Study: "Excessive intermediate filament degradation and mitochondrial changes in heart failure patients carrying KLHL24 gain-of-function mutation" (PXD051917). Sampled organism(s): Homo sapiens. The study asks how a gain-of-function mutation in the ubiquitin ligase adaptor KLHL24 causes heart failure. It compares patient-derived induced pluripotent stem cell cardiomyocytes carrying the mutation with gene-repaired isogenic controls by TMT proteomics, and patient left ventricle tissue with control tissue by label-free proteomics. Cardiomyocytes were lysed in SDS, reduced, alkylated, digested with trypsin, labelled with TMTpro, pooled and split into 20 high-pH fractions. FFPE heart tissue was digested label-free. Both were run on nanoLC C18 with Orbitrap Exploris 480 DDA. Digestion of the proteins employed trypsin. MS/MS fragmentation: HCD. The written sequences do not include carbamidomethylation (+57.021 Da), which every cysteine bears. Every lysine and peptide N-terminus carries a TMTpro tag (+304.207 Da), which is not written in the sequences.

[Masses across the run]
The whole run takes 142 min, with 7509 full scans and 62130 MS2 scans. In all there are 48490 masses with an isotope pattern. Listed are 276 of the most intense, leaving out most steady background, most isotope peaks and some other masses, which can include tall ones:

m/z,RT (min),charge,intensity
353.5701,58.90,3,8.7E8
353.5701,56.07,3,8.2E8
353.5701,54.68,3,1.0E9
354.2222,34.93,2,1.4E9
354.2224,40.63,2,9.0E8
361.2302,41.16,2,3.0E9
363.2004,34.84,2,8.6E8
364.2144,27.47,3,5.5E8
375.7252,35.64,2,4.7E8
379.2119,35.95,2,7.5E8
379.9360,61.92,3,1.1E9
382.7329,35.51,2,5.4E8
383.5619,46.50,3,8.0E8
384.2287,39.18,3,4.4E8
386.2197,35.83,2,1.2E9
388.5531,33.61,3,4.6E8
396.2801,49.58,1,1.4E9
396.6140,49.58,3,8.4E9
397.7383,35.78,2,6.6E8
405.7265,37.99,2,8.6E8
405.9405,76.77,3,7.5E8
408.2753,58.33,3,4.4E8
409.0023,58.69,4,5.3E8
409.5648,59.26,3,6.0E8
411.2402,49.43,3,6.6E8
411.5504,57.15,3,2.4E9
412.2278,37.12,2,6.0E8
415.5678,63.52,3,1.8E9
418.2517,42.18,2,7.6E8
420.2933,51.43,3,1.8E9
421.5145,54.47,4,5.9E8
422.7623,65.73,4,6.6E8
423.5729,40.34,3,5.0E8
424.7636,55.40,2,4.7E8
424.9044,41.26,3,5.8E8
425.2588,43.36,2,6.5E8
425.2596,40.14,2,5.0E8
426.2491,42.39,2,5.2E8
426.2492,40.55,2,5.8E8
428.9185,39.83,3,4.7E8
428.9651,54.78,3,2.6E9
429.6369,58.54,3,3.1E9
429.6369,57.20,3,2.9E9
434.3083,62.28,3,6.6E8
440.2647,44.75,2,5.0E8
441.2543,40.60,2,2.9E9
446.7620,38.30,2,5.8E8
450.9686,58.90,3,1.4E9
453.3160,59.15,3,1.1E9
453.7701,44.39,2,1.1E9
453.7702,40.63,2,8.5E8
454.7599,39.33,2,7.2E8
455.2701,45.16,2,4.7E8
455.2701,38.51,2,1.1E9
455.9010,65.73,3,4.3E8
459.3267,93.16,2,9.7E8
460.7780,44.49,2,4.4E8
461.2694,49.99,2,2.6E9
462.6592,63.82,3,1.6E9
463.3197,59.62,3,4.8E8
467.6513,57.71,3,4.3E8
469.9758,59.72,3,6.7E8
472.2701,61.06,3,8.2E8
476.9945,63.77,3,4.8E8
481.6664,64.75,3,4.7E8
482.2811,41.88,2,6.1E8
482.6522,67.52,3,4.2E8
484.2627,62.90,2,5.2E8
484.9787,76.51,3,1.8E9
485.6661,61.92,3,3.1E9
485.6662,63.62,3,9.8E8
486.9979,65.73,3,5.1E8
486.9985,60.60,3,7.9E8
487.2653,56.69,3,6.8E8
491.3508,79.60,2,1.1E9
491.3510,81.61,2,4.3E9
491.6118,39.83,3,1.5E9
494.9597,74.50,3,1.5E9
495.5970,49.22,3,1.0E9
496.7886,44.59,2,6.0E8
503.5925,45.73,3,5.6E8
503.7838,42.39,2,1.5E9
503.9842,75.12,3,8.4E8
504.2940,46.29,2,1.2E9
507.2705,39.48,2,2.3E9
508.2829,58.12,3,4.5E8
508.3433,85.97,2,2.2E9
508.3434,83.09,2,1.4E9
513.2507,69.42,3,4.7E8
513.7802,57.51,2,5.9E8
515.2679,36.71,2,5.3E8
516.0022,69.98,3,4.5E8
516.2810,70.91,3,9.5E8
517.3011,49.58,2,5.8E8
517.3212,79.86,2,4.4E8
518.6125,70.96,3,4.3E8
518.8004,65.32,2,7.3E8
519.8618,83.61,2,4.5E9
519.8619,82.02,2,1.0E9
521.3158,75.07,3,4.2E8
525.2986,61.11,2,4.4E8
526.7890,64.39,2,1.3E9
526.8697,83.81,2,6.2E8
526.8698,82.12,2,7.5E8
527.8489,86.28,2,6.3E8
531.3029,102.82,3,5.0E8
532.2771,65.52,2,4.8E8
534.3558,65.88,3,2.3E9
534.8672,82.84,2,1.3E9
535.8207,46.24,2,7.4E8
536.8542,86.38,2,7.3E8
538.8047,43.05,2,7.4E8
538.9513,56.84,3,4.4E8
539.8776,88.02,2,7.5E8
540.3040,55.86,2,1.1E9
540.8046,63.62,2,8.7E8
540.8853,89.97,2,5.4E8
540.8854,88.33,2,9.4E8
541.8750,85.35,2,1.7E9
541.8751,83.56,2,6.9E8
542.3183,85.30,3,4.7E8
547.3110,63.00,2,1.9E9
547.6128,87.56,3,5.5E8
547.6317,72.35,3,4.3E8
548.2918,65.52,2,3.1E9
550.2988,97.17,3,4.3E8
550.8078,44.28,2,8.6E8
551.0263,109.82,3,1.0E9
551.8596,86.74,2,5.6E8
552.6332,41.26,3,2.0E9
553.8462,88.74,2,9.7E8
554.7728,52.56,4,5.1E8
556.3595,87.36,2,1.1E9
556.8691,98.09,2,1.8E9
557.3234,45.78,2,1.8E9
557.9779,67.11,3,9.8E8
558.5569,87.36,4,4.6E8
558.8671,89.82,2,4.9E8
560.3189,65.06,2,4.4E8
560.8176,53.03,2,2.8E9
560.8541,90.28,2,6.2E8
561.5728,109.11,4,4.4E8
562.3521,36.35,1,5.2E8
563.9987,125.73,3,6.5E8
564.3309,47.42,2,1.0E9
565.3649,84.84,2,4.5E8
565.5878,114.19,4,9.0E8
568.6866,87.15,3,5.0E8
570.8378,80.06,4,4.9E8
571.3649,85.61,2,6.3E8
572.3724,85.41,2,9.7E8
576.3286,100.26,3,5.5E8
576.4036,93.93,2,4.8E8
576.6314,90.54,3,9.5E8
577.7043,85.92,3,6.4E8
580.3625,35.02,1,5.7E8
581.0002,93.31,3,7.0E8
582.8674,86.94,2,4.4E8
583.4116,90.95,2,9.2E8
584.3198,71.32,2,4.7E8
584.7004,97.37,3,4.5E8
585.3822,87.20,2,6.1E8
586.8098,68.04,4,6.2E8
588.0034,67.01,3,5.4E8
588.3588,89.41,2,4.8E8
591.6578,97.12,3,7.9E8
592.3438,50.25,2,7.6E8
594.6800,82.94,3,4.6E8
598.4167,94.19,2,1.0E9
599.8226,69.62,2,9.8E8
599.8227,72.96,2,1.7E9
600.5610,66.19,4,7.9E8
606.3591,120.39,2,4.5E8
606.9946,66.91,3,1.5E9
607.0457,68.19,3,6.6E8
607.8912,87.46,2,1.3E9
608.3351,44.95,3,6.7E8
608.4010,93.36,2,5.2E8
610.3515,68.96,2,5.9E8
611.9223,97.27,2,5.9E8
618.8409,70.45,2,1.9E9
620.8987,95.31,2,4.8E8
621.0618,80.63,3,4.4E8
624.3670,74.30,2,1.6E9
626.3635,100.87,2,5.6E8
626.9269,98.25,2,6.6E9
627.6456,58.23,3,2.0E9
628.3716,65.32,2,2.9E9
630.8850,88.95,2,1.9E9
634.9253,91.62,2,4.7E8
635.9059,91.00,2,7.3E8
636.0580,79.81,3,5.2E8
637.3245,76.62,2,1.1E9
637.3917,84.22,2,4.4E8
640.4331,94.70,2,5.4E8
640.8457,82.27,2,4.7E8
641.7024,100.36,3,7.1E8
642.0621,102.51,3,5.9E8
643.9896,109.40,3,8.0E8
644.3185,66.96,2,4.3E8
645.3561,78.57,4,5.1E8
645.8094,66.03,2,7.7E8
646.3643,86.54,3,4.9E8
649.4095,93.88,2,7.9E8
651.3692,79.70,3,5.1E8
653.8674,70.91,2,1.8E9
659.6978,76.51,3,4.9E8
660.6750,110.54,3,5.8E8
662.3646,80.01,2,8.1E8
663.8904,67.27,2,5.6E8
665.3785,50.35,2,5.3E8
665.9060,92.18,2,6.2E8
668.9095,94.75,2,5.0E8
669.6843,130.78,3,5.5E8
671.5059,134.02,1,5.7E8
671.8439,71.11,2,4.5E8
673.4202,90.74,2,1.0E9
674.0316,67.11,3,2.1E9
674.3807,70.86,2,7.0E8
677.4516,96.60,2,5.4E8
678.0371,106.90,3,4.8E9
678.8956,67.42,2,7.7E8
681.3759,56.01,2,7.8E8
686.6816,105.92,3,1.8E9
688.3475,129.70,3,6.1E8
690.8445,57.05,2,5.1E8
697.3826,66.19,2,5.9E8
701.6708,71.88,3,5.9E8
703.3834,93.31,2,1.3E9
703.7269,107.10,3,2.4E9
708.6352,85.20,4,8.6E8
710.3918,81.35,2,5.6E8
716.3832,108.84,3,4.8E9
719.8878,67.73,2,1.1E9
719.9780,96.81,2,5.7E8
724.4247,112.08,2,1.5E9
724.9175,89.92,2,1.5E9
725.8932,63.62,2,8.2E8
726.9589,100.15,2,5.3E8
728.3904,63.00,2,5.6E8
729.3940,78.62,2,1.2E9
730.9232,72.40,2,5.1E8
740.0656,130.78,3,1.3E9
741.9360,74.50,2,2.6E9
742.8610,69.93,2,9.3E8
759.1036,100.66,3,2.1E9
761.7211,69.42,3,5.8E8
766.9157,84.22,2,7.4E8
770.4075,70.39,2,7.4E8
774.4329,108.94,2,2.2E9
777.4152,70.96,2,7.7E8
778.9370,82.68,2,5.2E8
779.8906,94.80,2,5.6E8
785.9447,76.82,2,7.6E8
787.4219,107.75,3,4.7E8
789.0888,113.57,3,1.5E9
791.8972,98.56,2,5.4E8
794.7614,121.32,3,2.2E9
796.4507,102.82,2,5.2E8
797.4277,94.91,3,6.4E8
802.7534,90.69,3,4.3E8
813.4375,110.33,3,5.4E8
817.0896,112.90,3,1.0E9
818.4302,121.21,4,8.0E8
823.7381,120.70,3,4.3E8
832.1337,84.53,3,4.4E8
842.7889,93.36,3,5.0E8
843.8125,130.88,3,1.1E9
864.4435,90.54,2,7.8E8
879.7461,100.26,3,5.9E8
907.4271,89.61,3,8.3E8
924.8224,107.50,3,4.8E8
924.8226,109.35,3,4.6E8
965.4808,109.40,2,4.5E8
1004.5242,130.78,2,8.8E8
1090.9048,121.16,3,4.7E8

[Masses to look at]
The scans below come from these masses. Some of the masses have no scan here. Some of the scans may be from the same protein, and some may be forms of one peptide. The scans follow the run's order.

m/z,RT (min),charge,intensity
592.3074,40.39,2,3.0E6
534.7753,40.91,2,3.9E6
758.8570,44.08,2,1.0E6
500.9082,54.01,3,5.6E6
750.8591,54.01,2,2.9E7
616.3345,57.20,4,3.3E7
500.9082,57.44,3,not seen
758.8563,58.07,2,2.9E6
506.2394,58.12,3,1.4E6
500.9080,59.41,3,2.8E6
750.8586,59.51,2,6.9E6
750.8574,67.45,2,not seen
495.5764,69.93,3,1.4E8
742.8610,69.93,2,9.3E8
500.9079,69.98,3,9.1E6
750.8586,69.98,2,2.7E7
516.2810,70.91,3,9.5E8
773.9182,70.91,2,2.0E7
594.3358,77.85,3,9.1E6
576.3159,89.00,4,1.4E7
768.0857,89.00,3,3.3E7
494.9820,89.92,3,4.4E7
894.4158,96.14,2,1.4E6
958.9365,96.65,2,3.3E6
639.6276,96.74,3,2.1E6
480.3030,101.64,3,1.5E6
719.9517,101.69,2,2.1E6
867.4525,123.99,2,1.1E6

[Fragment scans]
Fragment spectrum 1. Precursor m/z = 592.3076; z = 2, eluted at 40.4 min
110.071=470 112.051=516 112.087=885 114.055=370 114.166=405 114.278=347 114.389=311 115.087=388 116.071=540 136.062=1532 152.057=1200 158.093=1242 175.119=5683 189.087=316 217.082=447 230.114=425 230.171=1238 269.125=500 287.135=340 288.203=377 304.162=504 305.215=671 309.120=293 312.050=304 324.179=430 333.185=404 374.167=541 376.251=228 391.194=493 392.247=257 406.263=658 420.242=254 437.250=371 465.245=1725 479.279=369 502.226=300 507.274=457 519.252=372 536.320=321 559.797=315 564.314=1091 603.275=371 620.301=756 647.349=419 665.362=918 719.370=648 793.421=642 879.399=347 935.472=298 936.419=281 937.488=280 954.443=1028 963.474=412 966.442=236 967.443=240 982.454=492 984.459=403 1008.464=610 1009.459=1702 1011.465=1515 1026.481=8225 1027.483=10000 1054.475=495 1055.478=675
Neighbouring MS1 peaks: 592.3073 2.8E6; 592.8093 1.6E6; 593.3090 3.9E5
Best match: CVTQSER
Match probability: 99%
Could also be: none found
Source protein: Receptor-type tyrosine-protein phosphatase kappa (PTPRK, Q15262)
Fragment ions: 175.119 (y1), 304.162 (y2), 391.194 (y3), 519.252 (y4), 620.301 (y5), 719.370 (y6), 465.245 (b1), 564.314 (b2), 665.362 (b3), 793.421 (b4), 158.093 (y1-NH3), 287.135 (y2-NH3), 374.167 (y3-NH3), 502.226 (y4-NH3), 603.275 (y5-NH3), 647.349 (b3-H2O), 437.250 (a1), 536.320 (a2), 112.087 (Imm-R-NH3), 305.215 (cleaved tag)

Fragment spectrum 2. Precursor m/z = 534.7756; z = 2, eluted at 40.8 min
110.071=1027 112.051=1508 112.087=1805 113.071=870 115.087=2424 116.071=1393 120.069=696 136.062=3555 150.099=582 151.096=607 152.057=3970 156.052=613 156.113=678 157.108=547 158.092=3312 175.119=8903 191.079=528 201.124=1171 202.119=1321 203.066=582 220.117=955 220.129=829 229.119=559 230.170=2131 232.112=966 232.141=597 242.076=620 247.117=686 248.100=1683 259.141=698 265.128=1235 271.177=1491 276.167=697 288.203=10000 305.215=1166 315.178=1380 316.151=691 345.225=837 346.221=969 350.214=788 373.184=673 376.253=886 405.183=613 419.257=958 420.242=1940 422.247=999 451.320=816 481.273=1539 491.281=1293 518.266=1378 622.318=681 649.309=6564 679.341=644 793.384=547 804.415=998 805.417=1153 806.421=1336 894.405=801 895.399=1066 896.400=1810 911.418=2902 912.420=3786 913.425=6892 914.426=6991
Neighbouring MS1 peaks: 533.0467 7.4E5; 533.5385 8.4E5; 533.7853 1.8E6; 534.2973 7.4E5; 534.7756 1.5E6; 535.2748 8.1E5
Best match: DAMGNTR
Match probability: 99%
Could also be: none found
Source protein: Receptor-type tyrosine-protein phosphatase kappa (PTPRK, Q15262)
Fragment ions: 175.119 (y1), 276.167 (y2), 649.309 (y6), 420.242 (b1), 491.281 (b2), 622.318 (b3), 679.341 (b4), 793.384 (b5), 157.108 (y1-H2O), 158.092 (y1-NH3), 259.141 (y2-NH3), 373.184 (y3-NH3), 316.151 (y6-H2O²⁺), 112.087 (Imm-R-NH3), 305.215 (cleaved tag)

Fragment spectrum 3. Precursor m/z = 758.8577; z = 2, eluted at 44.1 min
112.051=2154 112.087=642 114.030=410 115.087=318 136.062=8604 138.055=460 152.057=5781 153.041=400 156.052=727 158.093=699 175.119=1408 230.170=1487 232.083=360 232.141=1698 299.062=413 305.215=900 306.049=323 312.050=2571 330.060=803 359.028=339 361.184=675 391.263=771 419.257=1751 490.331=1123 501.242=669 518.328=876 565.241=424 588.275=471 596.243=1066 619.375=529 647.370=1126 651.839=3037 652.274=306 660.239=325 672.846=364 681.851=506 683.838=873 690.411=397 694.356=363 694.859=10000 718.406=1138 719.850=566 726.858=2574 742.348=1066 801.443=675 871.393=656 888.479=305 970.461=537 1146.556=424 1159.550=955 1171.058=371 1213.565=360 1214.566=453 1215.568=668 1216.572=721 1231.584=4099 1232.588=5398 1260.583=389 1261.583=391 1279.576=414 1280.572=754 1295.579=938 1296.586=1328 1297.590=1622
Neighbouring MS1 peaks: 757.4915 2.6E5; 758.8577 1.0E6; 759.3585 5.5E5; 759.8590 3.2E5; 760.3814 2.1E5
Best match: NVEAM(ox)SGM(ox)EGR
Match probability: 99%
Could also be: none found
Source protein: Troponin I, slow skeletal muscle (TNNI1, P19237)
Fragment ions: 175.119 (y1), 232.141 (y2), 361.184 (y3), 565.241 (y5), 652.274 (y6), 419.257 (b1), 518.328 (b2), 647.370 (b3), 718.406 (b4), 158.093 (y1-NH3), 501.242 (y5-CH4SO), 588.275 (y6-CH4SO), 801.443 (b5-CH4SO), 888.479 (b6-CH4SO), 391.263 (a1), 490.331 (a2), 619.375 (a3), 690.411 (a4), 726.858 (precursor-CH4SO²⁺), 112.087 (Imm-R-NH3), 305.215 (cleaved tag)

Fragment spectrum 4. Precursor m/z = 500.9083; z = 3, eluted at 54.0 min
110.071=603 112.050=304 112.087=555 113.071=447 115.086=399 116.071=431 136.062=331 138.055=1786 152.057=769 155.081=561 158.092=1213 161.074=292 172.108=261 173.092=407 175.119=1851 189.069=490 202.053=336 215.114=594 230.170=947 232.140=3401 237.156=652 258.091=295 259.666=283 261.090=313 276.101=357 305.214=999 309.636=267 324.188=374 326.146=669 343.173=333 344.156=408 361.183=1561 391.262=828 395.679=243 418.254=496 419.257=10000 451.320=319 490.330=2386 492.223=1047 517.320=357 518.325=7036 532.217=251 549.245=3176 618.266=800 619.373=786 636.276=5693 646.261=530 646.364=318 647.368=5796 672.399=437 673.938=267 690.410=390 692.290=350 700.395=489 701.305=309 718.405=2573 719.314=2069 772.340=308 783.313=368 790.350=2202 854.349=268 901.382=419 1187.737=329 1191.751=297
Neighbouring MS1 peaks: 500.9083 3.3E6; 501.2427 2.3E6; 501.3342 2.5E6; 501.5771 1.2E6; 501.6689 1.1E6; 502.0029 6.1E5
Relative to scan 3, the neutral mass is about 16.00 Da lighter. Recurring here: scan 3's b1, b2, b3, b4, y1, y2 and y3. Shifted by that mass: that scan's y5 to 549.245, y6 to 636.276.
Best match: NVEAM(ox)SGMEGR
Match probability: 99%
Could also be: none found
Source protein: Troponin I, slow skeletal muscle (TNNI1, P19237)
Fragment ions: 175.119 (y1), 232.140 (y2), 361.183 (y3), 492.223 (y4), 549.245 (y5), 636.276 (y6), 783.313 (y7), 854.349 (y8), 419.257 (b1), 518.325 (b2), 647.368 (b3), 718.405 (b4), 158.092 (y1-NH3), 215.114 (y2-NH3), 343.173 (y3-H2O), 344.156 (y3-NH3), 532.217 (y5-NH3), 618.266 (y6-H2O), 309.636 (y6-H2O²⁺), 719.314 (y7-CH4SO), 790.350 (y8-CH4SO), 700.395 (b4-H2O), 391.262 (a1), 490.330 (a2), 619.373 (a3), 690.410 (a4), 161.074 (int(GM-CO)), 189.069 (int(GM)), 258.091 (int(SGM-H2O)), 261.090 (int(ME)), 276.101 (int(SGM)), 112.087 (Imm-R-NH3), 305.214 (cleaved tag)

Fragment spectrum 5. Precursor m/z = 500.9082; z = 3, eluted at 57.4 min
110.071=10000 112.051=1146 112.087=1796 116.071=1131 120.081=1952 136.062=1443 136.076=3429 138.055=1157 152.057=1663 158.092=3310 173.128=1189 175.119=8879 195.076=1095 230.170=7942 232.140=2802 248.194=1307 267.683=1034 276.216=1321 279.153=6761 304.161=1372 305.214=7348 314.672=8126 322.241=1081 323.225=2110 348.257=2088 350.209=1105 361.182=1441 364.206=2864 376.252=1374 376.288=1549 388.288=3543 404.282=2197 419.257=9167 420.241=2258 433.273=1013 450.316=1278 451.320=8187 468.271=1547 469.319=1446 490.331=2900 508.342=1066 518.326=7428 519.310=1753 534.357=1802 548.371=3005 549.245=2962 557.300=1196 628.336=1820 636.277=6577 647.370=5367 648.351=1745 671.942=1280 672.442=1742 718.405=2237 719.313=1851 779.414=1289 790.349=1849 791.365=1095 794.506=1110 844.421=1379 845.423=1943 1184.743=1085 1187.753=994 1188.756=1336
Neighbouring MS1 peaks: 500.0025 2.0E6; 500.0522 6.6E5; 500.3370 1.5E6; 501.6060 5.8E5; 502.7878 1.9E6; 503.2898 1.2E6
The same precursor as scan 4, but 3 min later. Shared peaks include scan 4's b2, b3, b4, y1, y2, y3, y5 and y6.
Best match: NVEAM(ox)SGMEGR
Match probability: 99%
Could also be: none found
Source protein: Troponin I, slow skeletal muscle (TNNI1, P19237)
Fragment ions: 175.119 (y1), 232.140 (y2), 361.182 (y3), 549.245 (y5), 636.277 (y6), 419.257 (b1), 518.326 (b2), 647.370 (b3), 718.405 (b4), 158.092 (y1-NH3), 719.313 (y7-CH4SO), 790.349 (y8-CH4SO), 490.331 (a2), 112.087 (Imm-R-NH3), 305.214 (cleaved tag)

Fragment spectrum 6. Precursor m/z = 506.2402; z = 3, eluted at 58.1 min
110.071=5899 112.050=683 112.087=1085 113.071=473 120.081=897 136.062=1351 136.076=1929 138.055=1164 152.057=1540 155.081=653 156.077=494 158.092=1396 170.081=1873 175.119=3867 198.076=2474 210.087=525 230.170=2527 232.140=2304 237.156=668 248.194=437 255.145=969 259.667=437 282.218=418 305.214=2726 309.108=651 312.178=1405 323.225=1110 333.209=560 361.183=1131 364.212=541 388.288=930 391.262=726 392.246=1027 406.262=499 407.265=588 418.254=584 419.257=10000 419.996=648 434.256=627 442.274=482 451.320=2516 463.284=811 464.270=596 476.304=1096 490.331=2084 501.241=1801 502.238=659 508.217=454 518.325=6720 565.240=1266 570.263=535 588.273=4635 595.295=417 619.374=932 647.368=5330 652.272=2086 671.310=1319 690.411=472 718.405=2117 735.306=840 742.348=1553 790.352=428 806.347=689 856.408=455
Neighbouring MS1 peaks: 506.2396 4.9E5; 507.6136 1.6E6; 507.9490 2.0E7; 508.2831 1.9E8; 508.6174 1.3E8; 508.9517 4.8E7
Same neutral mass as scan 3, in a different charge state, but 14 min later. Recurring here: scan 3's b2, b3, b4, y1, y2, y3, y5 and y6.
Best match: NVEAM(ox)SGM(ox)EGR
Match probability: 99%
Could also be: none found
Source protein: Troponin I, slow skeletal muscle (TNNI1, P19237)
Fragment ions: 175.119 (y1), 232.140 (y2), 361.183 (y3), 508.217 (y4), 565.240 (y5), 652.272 (y6), 419.257 (b1), 518.325 (b2), 647.368 (b3), 718.405 (b4), 158.092 (y1-NH3), 501.241 (y5-CH4SO), 588.273 (y6-CH4SO), 735.306 (y7-CH4SO), 806.347 (y8-CH4SO), 391.262 (a1), 490.331 (a2), 619.374 (a3), 690.411 (a4), 112.087 (Imm-R-NH3), 305.214 (cleaved tag)

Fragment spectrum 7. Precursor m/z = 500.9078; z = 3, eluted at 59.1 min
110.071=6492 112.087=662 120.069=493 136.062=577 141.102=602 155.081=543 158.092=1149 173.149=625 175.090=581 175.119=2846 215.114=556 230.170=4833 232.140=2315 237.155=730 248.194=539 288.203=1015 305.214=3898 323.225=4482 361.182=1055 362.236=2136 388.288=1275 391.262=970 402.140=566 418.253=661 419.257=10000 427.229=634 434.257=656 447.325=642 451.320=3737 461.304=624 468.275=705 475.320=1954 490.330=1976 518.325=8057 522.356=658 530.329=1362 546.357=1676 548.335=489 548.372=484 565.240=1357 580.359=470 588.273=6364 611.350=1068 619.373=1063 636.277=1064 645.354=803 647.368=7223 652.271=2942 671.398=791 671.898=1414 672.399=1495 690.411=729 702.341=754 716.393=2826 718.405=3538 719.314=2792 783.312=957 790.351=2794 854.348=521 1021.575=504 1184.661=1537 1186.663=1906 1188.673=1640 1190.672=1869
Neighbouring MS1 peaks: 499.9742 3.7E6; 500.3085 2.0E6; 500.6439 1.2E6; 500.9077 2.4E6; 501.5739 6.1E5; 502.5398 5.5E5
Same precursor as scan 5, but 2 min later. A modification may sit on another residue here, which would move the fragments between the two sites. The peaks in common include that scan's b1, b2, b3, b4, y1, y2 and y3.
Best match: NVEAMSGM(ox)EGR
Match probability: 98%
Could also be: none found
Source protein: Troponin I, slow skeletal muscle (TNNI1, P19237)
Fragment ions: 175.119 (y1), 232.140 (y2), 361.182 (y3), 565.240 (y5), 652.271 (y6), 783.312 (y7), 854.348 (y8), 419.257 (b1), 518.325 (b2), 647.368 (b3), 718.405 (b4), 158.092 (y1-NH3), 215.114 (y2-NH3), 588.273 (y6-CH4SO), 719.314 (y7-CH4SO), 790.351 (y8-CH4SO), 391.262 (a1), 490.330 (a2), 619.373 (a3), 690.411 (a4), 112.087 (Imm-R-NH3), 305.214 (cleaved tag)

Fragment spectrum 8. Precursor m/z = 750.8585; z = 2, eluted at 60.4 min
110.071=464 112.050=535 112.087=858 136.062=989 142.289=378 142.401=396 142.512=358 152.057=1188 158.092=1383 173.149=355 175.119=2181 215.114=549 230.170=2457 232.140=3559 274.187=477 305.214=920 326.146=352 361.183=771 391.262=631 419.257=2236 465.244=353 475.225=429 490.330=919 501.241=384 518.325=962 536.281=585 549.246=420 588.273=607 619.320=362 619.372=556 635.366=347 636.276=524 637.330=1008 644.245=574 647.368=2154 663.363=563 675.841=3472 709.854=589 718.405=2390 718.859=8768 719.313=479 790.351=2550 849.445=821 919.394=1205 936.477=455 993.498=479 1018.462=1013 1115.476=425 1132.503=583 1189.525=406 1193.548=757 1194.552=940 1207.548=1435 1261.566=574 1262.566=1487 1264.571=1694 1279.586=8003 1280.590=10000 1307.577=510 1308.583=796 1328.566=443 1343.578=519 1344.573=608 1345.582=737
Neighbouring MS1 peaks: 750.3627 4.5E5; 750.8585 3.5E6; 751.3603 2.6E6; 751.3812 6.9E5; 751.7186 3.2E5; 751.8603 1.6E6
Same neutral mass as scan 5, at another charge, but 3 min later. A modification may sit on another residue here, which would move the fragments between the two sites. The peaks in common include that scan's b1, b2, b3, b4, y1, y2 and y3.
Best match: NVEAMSGM(ox)EGR
Match probability: 65%
Could also be: NVEAM(ox)SGMEGR [35%]
Source protein: Troponin I, slow skeletal muscle (TNNI1, P19237)
Fragment ions (best match): 175.119 (y1), 232.140 (y2), 361.183 (y3), 419.257 (b1), 518.325 (b2), 647.368 (b3), 718.405 (b4), 849.445 (b5), 936.477 (b6), 993.498 (b7), 158.092 (y1-NH3), 215.114 (y2-NH3), 501.241 (y5-CH4SO), 588.273 (y6-CH4SO), 719.313 (y7-CH4SO), 790.351 (y8-CH4SO), 919.394 (y9-CH4SO), 1018.462 (y10-CH4SO), 1308.583 (b10-H2O), 391.262 (a1), 490.330 (a2), 619.372 (a3), 718.859 (precursor-CH4SO²⁺), 112.087 (Imm-R-NH3), 305.214 (cleaved tag)

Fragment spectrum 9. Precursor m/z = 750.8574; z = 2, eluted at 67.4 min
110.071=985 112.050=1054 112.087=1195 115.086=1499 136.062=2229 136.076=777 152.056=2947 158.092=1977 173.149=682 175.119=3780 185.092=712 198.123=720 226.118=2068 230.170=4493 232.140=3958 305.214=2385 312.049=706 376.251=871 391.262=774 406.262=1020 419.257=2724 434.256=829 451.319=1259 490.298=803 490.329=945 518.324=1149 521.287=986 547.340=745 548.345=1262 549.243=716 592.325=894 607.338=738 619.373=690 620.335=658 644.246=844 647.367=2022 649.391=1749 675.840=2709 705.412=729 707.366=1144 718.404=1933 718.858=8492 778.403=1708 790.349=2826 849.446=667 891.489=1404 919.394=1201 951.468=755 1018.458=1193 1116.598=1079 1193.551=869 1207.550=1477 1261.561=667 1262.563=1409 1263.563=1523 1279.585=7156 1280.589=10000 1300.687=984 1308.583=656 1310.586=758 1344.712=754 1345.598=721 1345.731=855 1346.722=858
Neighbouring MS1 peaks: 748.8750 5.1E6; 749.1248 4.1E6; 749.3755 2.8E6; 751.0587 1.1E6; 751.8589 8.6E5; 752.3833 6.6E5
The same neutral mass as scan 7, at another charge, but 8 min later. A modification may sit on another residue here, which would move the fragments between the two sites. Recurring here: scan 7's b1, b2, b3, b4, y1 and y2.
Best match: NVEAM(ox)SGMEGR
Match probability: 60%
Could also be: NVEAMSGM(ox)EGR [35%]
Source protein: Troponin I, slow skeletal muscle (TNNI1, P19237)
Fragment ions (best match): 175.119 (y1), 232.140 (y2), 549.243 (y5), 419.257 (b1), 518.324 (b2), 647.367 (b3), 718.404 (b4), 158.092 (y1-NH3), 790.349 (y8-CH4SO), 919.394 (y9-CH4SO), 1018.458 (y10-CH4SO), 1308.583 (b10-H2O), 391.262 (a1), 490.329 (a2), 619.373 (a3), 718.858 (precursor-CH4SO²⁺), 112.087 (Imm-R-NH3), 305.214 (cleaved tag)

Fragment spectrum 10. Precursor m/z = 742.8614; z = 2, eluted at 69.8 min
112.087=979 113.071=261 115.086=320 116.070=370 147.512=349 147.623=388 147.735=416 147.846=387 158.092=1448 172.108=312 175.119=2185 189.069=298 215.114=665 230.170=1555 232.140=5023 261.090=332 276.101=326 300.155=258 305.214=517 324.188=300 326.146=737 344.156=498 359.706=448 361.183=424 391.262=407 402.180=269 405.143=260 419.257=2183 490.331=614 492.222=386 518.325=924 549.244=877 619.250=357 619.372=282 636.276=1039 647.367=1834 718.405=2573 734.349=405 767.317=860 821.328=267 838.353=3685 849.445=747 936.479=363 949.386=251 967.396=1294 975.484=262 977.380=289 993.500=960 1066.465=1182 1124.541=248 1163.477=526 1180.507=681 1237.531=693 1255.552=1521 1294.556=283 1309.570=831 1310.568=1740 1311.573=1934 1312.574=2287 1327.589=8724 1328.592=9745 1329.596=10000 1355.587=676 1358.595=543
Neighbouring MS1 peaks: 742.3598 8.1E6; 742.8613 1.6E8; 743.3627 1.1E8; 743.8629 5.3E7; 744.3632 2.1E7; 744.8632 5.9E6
Relative to scan 7, the neutral mass is about 15.99 Da lighter. The peaks in common include that scan's b1, b2, b3, b4, y1, y2 and y3. Moved by the same mass: that scan's y5 to 549.244, y6 to 636.276, y7 to 767.317, y8 to 838.353.
Best match: NVEAMSGMEGR
Match probability: 99%
Could also be: none found
Source protein: Troponin I, slow skeletal muscle (TNNI1, P19237)
Fragment ions: 175.119 (y1), 232.140 (y2), 361.183 (y3), 492.222 (y4), 549.244 (y5), 636.276 (y6), 767.317 (y7), 838.353 (y8), 967.396 (y9), 1066.465 (y10), 419.257 (b1), 518.325 (b2), 647.367 (b3), 718.405 (b4), 849.445 (b5), 936.479 (b6), 993.500 (b7), 1124.541 (b8), 158.092 (y1-NH3), 215.114 (y2-NH3), 344.156 (y3-NH3), 619.250 (y6-NH3), 821.328 (y8-NH3), 949.386 (y9-H2O), 975.484 (b7-H2O), 391.262 (a1), 490.331 (a2), 619.372 (a3), 734.349 (precursor-NH3²⁺), 276.101 (int(MSG)), 300.155 (int(VEA)), 405.143 (int(SGME)), 112.087 (Imm-R-NH3), 305.214 (cleaved tag)

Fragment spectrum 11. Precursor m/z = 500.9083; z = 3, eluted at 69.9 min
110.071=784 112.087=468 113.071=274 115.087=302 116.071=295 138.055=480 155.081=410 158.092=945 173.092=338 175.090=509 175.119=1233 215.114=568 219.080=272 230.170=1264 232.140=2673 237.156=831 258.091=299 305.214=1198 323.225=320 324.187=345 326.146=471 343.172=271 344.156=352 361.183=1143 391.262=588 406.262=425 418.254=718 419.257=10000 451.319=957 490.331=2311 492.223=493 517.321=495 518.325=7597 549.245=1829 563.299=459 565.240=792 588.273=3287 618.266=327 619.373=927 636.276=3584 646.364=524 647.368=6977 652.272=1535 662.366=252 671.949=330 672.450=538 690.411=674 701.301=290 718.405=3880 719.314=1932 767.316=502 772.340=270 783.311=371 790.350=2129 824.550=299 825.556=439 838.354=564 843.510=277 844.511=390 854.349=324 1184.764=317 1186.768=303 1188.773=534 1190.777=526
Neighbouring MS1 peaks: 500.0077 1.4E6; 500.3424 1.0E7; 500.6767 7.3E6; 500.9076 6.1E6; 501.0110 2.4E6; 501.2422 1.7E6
The same precursor as scan 4, but 16 min later. Shared peaks include scan 4's y1, y2, y3, y4, y5, y6, y7 and y8.
Best match: NVEAM(ox)SGMEGR
Match probability: 99%
Could also be: none found
Source protein: Troponin I, slow skeletal muscle (TNNI1, P19237)
Fragment ions: 175.119 (y1), 232.140 (y2), 361.183 (y3), 492.223 (y4), 549.245 (y5), 636.276 (y6), 783.311 (y7), 854.349 (y8), 419.257 (b1), 518.325 (b2), 647.368 (b3), 718.405 (b4), 158.092 (y1-NH3), 215.114 (y2-NH3), 343.172 (y3-H2O), 344.156 (y3-NH3), 618.266 (y6-H2O), 719.314 (y7-CH4SO), 790.350 (y8-CH4SO), 391.262 (a1), 490.331 (a2), 619.373 (a3), 690.411 (a4), 219.080 (int(AM(ox))), 112.087 (Imm-R-NH3), 305.214 (cleaved tag)

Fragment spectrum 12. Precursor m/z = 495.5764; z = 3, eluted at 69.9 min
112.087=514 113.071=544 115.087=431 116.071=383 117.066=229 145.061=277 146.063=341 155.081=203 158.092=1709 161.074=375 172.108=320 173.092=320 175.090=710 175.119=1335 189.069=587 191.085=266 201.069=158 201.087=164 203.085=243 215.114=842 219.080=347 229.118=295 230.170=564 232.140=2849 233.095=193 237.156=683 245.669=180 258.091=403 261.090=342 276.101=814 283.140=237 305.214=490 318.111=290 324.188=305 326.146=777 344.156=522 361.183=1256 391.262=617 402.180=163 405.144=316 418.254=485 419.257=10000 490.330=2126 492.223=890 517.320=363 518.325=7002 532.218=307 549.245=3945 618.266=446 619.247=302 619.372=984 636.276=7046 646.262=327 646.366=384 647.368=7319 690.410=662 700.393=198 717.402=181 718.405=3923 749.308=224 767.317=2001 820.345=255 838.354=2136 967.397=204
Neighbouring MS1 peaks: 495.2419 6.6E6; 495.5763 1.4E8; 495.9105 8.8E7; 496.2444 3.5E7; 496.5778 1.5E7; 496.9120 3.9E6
Same neutral mass as scan 10, at another charge and at about the same time. Recurring here: scan 10's y2, y3, y4, y5, y6, y7, y8 and y9.
Best match: NVEAMSGMEGR
Match probability: 99%
Could also be: none found
Source protein: Troponin I, slow skeletal muscle (TNNI1, P19237)
Fragment ions: 175.119 (y1), 232.140 (y2), 361.183 (y3), 492.223 (y4), 549.245 (y5), 636.276 (y6), 767.317 (y7), 838.354 (y8), 967.397 (y9), 419.257 (b1), 518.325 (b2), 647.368 (b3), 718.405 (b4), 158.092 (y1-NH3), 215.114 (y2-NH3), 344.156 (y3-NH3), 532.218 (y5-NH3), 618.266 (y6-H2O), 619.247 (y6-NH3), 749.308 (y7-H2O), 820.345 (y8-H2O), 700.393 (b4-H2O), 391.262 (a1), 490.330 (a2), 619.372 (a3), 690.410 (a4), 117.066 (int(SG-CO)), 145.061 (int(SG)), 161.074 (int(GM-CO)), 173.092 (int(EA-CO)), 175.090 (int(AM-CO)), 189.069 (int(GM)), 191.085 (int(MS-CO)), 201.069 (int(MS-H2O)), 201.087 (int(EA)), 203.085 (int(AM)), 219.080 (int(MS)), 229.118 (int(VE)), 233.095 (int(ME-CO)), 258.091 (int(MSG-H2O)), 261.090 (int(ME)), 276.101 (int(MSG)), 318.111 (int(GME)), 405.144 (int(SGME)), 112.087 (Imm-R-NH3), 305.214 (cleaved tag)

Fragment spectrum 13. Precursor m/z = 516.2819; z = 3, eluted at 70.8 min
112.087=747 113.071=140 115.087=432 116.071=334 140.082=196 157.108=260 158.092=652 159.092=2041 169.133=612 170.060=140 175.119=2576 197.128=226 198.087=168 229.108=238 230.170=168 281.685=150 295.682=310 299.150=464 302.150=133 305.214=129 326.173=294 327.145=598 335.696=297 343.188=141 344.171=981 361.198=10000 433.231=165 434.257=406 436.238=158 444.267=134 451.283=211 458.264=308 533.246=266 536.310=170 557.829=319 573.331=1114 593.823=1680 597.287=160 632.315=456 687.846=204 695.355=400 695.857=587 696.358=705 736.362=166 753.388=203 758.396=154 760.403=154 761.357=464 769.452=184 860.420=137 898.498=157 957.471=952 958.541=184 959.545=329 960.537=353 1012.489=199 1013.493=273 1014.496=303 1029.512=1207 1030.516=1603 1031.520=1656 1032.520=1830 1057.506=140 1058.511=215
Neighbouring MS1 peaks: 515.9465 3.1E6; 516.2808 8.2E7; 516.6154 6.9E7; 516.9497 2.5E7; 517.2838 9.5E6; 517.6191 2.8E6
Best match: ERPVEVGDWR
Match probability: 99%
Could also be: none found
Source protein: Troponin I, slow skeletal muscle (TNNI1, P19237)
Fragment ions: 175.119 (y1), 361.198 (y2), 533.246 (y4), 632.315 (y5), 761.357 (y6), 860.420 (y7), 957.471 (y8), 434.257 (b1), 295.682 (b2²⁺), 458.264 (b5²⁺), 536.310 (b7²⁺), 593.823 (b8²⁺), 157.108 (y1-H2O), 158.092 (y1-NH3), 343.188 (y2-H2O), 344.171 (y2-NH3), 573.331 (b2-NH3), 335.696 (b3-NH3²⁺), 769.452 (b4-NH3), 898.498 (b5-NH3), 169.133 (int(PV-CO)), 197.128 (int(PV)), 326.173 (int(PVE)), 597.287 (int(PVEVGD)), 112.087 (Imm-R-NH3), 159.092 (Imm-W), 305.214 (cleaved tag)

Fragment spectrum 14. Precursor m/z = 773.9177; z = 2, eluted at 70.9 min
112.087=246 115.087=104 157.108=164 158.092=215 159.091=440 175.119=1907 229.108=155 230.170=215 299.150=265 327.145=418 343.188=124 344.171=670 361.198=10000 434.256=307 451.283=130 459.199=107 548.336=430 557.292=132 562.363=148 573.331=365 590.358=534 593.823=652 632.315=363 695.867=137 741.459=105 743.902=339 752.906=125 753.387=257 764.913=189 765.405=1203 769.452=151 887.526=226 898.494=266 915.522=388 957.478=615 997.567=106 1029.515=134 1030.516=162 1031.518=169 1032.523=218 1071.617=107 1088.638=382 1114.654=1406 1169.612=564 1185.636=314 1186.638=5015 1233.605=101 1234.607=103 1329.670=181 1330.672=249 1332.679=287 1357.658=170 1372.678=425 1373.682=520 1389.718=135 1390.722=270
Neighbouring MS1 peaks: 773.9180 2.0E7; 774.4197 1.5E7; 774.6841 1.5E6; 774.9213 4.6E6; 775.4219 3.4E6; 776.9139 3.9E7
The same neutral mass as scan 13, in a different charge state and at about the same time. The peaks in common include scan 13's b1, b8²⁺, y1, y2, y5 and y8.
Best match: ERPVEVGDWR
Match probability: 99%
Could also be: none found
Source protein: Troponin I, slow skeletal muscle (TNNI1, P19237)
Fragment ions: 175.119 (y1), 361.198 (y2), 632.315 (y5), 957.478 (y8), 557.292 (y9²⁺), 434.256 (b1), 590.358 (b2), 915.522 (b5), 1071.617 (b7), 1186.638 (b8), 593.823 (b8²⁺), 157.108 (y1-H2O), 158.092 (y1-NH3), 343.188 (y2-H2O), 344.171 (y2-NH3), 459.199 (y3-NH3), 573.331 (b2-NH3), 769.452 (b4-NH3), 898.494 (b5-NH3), 997.567 (b6-NH3), 1169.612 (b8-NH3), 562.363 (a2), 887.526 (a5), 764.913 (precursor-H2O²⁺), 765.405 (precursor-NH3²⁺), 112.087 (Imm-R-NH3), 159.091 (Imm-W)

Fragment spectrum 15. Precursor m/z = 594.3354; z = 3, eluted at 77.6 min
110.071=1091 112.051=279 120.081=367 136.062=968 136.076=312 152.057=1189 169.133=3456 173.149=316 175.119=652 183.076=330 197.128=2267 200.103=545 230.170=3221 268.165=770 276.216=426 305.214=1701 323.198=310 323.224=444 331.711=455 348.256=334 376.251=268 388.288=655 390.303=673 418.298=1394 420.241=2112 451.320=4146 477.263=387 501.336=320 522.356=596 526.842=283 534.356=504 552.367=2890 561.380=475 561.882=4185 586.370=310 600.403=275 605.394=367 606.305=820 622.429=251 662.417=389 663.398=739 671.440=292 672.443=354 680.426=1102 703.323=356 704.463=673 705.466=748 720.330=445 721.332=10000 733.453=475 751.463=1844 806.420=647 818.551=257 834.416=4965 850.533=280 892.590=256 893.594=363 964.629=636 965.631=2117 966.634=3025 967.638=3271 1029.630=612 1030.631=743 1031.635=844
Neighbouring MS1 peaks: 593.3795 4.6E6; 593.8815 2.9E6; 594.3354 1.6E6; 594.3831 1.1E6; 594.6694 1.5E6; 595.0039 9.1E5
Best match: N(deam)GEDIPVAQTK
Match probability: 99%
Could also be: none found
Source protein: Receptor-type tyrosine-protein phosphatase kappa (PTPRK, Q15262)
Fragment ions: 451.320 (y1), 552.367 (y2), 680.426 (y3), 751.463 (y4), 850.533 (y5), 420.241 (b1), 477.263 (b2), 606.305 (b3), 721.332 (b4), 834.416 (b5), 534.356 (y2-H2O), 662.417 (y3-H2O), 663.398 (y3-NH3), 331.711 (y3-H2O²⁺), 733.453 (y4-H2O), 703.323 (b4-H2O), 806.420 (a5), 169.133 (int(PV-CO)), 197.128 (int(PV)), 200.103 (int(AQ)), 268.165 (int(PVA)), 305.214 (cleaved tag)

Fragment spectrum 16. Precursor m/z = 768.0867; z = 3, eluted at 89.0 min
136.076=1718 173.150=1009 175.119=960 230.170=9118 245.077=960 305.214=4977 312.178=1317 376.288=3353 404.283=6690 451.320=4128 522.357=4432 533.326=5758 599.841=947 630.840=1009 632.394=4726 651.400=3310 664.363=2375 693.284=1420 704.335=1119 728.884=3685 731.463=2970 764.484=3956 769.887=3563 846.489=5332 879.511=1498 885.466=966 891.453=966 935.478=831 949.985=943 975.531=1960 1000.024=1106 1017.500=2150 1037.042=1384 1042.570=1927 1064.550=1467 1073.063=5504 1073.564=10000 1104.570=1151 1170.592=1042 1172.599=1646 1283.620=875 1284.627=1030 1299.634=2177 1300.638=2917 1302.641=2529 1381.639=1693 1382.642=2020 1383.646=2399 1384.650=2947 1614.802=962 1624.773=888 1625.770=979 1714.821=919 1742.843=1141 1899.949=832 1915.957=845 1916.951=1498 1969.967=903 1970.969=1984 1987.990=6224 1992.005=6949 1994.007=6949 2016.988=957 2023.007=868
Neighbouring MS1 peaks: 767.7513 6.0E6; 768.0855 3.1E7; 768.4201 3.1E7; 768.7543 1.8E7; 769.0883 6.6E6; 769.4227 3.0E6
Best match: VEVVDEERYDIEAK
Match probability: 99%
Could also be: none found
Source protein: Troponin I, slow skeletal muscle (TNNI1, P19237)
Fragment ions: 451.320 (y1), 522.357 (y2), 651.400 (y3), 764.484 (y4), 879.511 (y5), 1042.570 (y6), 599.841 (y7²⁺), 664.363 (y8²⁺), 728.884 (y9²⁺), 885.466 (y12²⁺), 949.985 (y13²⁺), 404.283 (b1), 533.326 (b2), 632.394 (b3), 731.463 (b4), 846.489 (b5), 975.531 (b6), 1104.570 (b7), 630.840 (b8²⁺), 769.887 (b10²⁺), 376.288 (a1), 245.077 (int(DE)), 136.076 (Imm-Y), 305.214 (cleaved tag)

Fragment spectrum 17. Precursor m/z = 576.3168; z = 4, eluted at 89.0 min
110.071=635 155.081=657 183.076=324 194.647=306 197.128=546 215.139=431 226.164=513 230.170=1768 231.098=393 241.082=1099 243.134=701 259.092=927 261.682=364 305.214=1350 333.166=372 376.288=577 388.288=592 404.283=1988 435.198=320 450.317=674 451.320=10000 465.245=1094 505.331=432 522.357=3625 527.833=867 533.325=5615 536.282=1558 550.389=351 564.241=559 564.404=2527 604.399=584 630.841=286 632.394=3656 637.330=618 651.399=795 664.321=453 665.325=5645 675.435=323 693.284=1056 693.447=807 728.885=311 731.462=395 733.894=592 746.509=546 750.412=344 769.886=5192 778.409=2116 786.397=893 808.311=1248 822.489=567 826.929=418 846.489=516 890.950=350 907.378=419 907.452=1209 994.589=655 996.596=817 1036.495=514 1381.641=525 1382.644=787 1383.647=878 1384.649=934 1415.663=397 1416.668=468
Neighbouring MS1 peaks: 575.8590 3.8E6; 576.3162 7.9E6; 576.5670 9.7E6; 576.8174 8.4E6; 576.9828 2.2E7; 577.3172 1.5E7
Same neutral mass as scan 16, at another charge and at about the same time. The peaks in common include that scan's b4, b5, b8²⁺, b10²⁺, y1, y2, y3 and y9²⁺.
Best match: VEVVDEERYDIEAK
Match probability: 99%
Could also be: none found
Source protein: Troponin I, slow skeletal muscle (TNNI1, P19237)
Fragment ions: 451.320 (y1), 226.164 (y1²⁺), 522.357 (y2), 261.682 (y2²⁺), 651.399 (y3), 728.885 (y9²⁺), 786.397 (y10²⁺), 404.283 (b1), 533.325 (b2), 632.394 (b3), 731.462 (b4), 846.489 (b5), 630.841 (b8²⁺), 769.886 (b10²⁺), 890.950 (b12²⁺), 826.929 (y11-H2O²⁺), 376.288 (a1), 505.331 (a2), 604.399 (a3), 215.139 (int(IE-CO)), 231.098 (int(EE-CO)), 241.082 (int(EE-H2O)), 243.134 (int(IE)), 259.092 (int(EE)), 435.198 (int(RYD)), 564.241 (int(ERYD)), 305.214 (cleaved tag)
Likely also present: CAELEEELK, 3+, precursor 576.98. Ions: 536.282 (b2), 564.404 (y2), 665.325 (b3), 693.447 (y3), 778.409 (b4), 822.489 (y4), 907.452 (b5), 1036.495 (b6)

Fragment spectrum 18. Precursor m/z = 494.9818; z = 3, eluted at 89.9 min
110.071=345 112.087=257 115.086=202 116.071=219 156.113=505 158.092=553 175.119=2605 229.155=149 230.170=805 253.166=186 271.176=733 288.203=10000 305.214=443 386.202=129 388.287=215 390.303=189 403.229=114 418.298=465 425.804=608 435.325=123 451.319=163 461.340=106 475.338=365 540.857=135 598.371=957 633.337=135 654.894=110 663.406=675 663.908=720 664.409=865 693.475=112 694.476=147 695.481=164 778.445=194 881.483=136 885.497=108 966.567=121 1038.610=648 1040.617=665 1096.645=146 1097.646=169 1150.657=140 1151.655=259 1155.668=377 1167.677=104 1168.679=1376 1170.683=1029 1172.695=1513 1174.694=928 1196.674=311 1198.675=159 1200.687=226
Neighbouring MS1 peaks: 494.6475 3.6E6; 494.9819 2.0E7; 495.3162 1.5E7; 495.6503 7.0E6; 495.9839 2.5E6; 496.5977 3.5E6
Best match: LKVMDLR
Match probability: 99%
Could also be: none found
Source protein: Troponin I, slow skeletal muscle (TNNI1, P19237)
Fragment ions: 175.119 (y1), 288.203 (y2), 403.229 (y3), 633.337 (y5), 418.298 (b1), 425.804 (b2²⁺), 475.338 (b3²⁺), 540.857 (b4²⁺), 598.371 (b5²⁺), 158.092 (y1-NH3), 271.176 (y2-NH3), 386.202 (y3-NH3), 390.303 (a1), 778.445 (int(KVMD)), 112.087 (Imm-R-NH3), 305.214 (cleaved tag)

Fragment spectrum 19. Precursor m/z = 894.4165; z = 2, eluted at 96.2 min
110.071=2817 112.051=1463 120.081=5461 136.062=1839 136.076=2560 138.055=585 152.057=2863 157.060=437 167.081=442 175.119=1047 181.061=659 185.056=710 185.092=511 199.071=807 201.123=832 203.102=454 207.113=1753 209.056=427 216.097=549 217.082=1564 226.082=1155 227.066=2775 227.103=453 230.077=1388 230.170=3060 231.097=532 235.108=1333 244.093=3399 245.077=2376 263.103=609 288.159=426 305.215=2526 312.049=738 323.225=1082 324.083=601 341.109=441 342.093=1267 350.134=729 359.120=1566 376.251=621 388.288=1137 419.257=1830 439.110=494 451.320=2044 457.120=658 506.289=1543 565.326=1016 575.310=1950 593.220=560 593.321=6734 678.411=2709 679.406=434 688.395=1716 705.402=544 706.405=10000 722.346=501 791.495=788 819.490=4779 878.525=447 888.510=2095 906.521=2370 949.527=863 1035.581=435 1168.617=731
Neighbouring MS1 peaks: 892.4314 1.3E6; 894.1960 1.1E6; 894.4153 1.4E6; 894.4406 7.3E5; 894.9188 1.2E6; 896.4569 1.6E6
Best match: NSSLLSFDNEDEN
Match probability: 99%
Could also be: none found
Source protein: Uncharacterized protein KIAA1143 (KIAA1143, Q96AT1)
Fragment ions: 419.257 (b1), 506.289 (b2), 593.321 (b3), 706.405 (b4), 819.490 (b5), 906.521 (b6), 1168.617 (b8), 244.093 (y2-H2O), 245.077 (y2-NH3), 359.120 (y3-H2O), 575.310 (b3-H2O), 688.395 (b4-H2O), 888.510 (b6-H2O), 1035.581 (b7-H2O), 565.326 (a3), 678.411 (a4), 791.495 (a5), 878.525 (a6), 201.123 (int(SL)), 207.113 (int(SF-CO)), 230.077 (int(DN)), 235.108 (int(SF)), 263.103 (int(FD)), 350.134 (int(SFD)), 120.081 (Imm-F), 305.215 (cleaved tag)

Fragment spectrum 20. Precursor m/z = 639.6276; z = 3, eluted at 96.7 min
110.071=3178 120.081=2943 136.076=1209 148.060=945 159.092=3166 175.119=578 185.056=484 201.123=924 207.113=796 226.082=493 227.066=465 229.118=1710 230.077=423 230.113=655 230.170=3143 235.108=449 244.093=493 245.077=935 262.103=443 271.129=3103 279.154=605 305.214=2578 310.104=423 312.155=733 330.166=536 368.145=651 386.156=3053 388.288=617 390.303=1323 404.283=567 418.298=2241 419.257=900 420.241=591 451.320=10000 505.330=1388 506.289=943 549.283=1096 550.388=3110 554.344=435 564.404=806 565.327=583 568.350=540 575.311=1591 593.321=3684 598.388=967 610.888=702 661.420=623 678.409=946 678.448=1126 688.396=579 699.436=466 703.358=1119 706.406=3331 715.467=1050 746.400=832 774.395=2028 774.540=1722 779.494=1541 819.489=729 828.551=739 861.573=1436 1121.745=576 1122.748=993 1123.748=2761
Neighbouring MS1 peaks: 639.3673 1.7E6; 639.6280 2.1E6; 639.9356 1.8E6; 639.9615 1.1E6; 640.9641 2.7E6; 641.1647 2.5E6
Against scan 19, the neutral mass is about 129.04 Da heavier. Recurring here: scan 19's b1, b2, b3, b4 and b5.
Best match: NSSLLSFDNEDENE
Match probability: 99%
Could also be: none found
Source protein: Uncharacterized protein KIAA1143 (KIAA1143, Q96AT1)
Fragment ions: 148.060 (y1), 262.103 (y2), 419.257 (b1), 506.289 (b2), 593.321 (b3), 706.406 (b4), 819.489 (b5), 244.093 (y2-H2O), 245.077 (y2-NH3), 575.311 (b3-H2O), 688.396 (b4-H2O), 565.327 (a3), 678.409 (a4), 120.081 (Imm-F), 305.214 (cleaved tag)

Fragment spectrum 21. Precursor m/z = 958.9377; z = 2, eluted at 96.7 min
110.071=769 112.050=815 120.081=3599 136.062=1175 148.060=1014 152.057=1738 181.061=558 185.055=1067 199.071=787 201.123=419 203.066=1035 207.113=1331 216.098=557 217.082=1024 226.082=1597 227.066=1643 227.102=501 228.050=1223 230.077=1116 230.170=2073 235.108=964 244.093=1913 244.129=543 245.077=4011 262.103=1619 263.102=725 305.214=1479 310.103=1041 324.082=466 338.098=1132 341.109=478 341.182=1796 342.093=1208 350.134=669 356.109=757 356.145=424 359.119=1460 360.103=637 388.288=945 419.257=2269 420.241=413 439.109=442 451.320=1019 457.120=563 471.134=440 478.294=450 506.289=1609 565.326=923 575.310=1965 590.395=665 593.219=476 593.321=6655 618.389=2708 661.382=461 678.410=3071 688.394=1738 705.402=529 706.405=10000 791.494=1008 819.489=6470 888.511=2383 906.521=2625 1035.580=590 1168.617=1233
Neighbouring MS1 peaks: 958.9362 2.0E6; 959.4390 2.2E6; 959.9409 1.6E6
Same neutral mass as scan 20, in a different charge state and at about the same time. Shared peaks include scan 20's b1, b2, b3, b4, b5, y1 and y2.
Best match: NSSLLSFDNEDENE
Match probability: 98%
Could also be: none found
Source protein: Uncharacterized protein KIAA1143 (KIAA1143, Q96AT1)
Fragment ions: 148.060 (y1), 262.103 (y2), 419.257 (b1), 506.289 (b2), 593.321 (b3), 706.405 (b4), 819.489 (b5), 906.521 (b6), 1168.617 (b8), 244.093 (y2-H2O), 245.077 (y2-NH3), 575.310 (b3-H2O), 688.394 (b4-H2O), 888.511 (b6-H2O), 1035.580 (b7-H2O), 478.294 (a2), 565.326 (a3), 678.410 (a4), 791.494 (a5), 201.123 (int(SL)), 207.113 (int(SF-CO)), 230.077 (int(DN)), 235.108 (int(SF)), 263.102 (int(FD)), 341.109 (int(DNE-H2O)), 350.134 (int(SFD)), 359.119 (int(DNE)), 120.081 (Imm-F), 305.214 (cleaved tag)

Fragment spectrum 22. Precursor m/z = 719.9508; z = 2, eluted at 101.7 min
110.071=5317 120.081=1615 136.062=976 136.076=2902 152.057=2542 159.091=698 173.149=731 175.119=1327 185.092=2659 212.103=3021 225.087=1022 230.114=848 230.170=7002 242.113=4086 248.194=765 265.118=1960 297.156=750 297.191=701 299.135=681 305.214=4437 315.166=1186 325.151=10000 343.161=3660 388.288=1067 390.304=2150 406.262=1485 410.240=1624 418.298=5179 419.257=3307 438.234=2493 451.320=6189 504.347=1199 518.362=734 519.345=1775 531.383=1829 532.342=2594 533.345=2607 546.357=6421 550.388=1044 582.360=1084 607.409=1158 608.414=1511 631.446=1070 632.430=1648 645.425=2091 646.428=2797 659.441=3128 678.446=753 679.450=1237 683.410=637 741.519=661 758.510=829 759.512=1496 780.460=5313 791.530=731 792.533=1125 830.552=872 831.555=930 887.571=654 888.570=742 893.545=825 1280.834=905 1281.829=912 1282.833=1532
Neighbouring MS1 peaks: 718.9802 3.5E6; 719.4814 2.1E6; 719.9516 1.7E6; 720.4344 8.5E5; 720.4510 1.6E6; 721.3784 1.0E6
Best match: LQLPTMK
Match probability: 99%
Could also be: none found
Source protein: Receptor-type tyrosine-protein phosphatase kappa (PTPRK, Q15262)
Fragment ions: 451.320 (y1), 582.360 (y2), 683.410 (y3), 780.460 (y4), 893.545 (y5), 418.298 (b1), 546.357 (b2), 659.441 (b3), 390.304 (a1), 518.362 (a2), 631.446 (a3), 305.214 (cleaved tag)

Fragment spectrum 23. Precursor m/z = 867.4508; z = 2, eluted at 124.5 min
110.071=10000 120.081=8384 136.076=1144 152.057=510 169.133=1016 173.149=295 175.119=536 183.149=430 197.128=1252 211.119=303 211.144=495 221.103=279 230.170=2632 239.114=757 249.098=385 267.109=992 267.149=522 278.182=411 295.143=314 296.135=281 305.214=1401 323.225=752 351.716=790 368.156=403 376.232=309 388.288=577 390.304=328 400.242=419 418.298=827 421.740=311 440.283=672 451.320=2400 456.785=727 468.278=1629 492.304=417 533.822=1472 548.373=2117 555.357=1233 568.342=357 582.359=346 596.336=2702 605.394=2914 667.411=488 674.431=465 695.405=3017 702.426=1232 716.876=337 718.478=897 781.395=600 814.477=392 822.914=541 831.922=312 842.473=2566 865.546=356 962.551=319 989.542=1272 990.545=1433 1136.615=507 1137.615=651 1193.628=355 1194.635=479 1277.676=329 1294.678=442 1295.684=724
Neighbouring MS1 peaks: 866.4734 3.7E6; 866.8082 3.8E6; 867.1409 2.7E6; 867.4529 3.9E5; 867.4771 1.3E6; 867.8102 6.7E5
Best match: no confident match
A peptide near this m/z would explain some peaks: YQVFFFGTHETAFLGPK, 3+, precursor 866.47. Ions: 451.320 (y1), 548.373 (y2), 596.336 (b2), 605.394 (y3), 695.405 (b3), 718.478 (y4), 842.473 (b4), 865.546 (y5), 989.542 (b5), 1136.615 (b6), 1193.628 (b7), 1294.678 (b8)

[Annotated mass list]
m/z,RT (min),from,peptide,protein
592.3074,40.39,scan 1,CVTQSER,PTPRK
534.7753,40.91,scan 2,DAMGNTR,PTPRK
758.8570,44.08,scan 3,NVEAM(ox)SGM(ox)EGR,TNNI1
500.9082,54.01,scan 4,NVEAM(ox)SGMEGR,TNNI1
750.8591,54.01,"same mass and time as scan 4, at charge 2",NVEAM(ox)SGMEGR,TNNI1
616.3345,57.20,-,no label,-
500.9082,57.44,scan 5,NVEAM(ox)SGMEGR,TNNI1
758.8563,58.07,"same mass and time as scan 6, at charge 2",NVEAM(ox)SGM(ox)EGR,TNNI1
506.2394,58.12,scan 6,NVEAM(ox)SGM(ox)EGR,TNNI1
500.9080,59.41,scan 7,NVEAMSGM(ox)EGR,TNNI1
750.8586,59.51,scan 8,NVEAMSGM(ox)EGR (site uncertain),TNNI1
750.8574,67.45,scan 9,NVEAM(ox)SGMEGR (site uncertain),TNNI1
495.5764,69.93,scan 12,NVEAMSGMEGR,TNNI1
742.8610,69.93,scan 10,NVEAMSGMEGR,TNNI1
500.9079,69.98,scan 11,NVEAM(ox)SGMEGR,TNNI1
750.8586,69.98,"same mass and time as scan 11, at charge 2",NVEAM(ox)SGMEGR,TNNI1
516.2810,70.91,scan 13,ERPVEVGDWR,TNNI1
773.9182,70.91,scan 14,ERPVEVGDWR,TNNI1
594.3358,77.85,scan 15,N(deam)GEDIPVAQTK,PTPRK
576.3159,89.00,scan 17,VEVVDEERYDIEAK,TNNI1
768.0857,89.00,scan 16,VEVVDEERYDIEAK,TNNI1
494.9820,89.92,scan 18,LKVMDLR,TNNI1
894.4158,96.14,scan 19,NSSLLSFDNEDEN,KIAA1143
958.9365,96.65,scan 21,NSSLLSFDNEDENE,KIAA1143
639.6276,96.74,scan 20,NSSLLSFDNEDENE,KIAA1143
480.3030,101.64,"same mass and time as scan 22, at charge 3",LQLPTMK,PTPRK
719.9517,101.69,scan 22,LQLPTMK,PTPRK
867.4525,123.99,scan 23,no label,-

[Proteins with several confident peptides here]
- Scans 1, 2, 15 and 22: 4 peptides of Receptor-type tyrosine-protein phosphatase kappa (PTPRK, Q15262). These scans cover residues 93-99, 234-244, 270-276 and 785-791 of its 1439 residues.
- Scans 3, 4, 5, 6, 7, 8, 9, 10, 11, 12, 13, 14, 16, 17 and 18: 4 peptides of Troponin I, slow skeletal muscle (TNNI1, P19237). These scans cover residues 73-86, 99-105, 153-162 and 164-174 of its 187 residues.
- Scans 19, 20 and 21: 2 peptides of Uncharacterized protein KIAA1143 (KIAA1143, Q96AT1). These scans cover residues 141-154 of its 154 residues.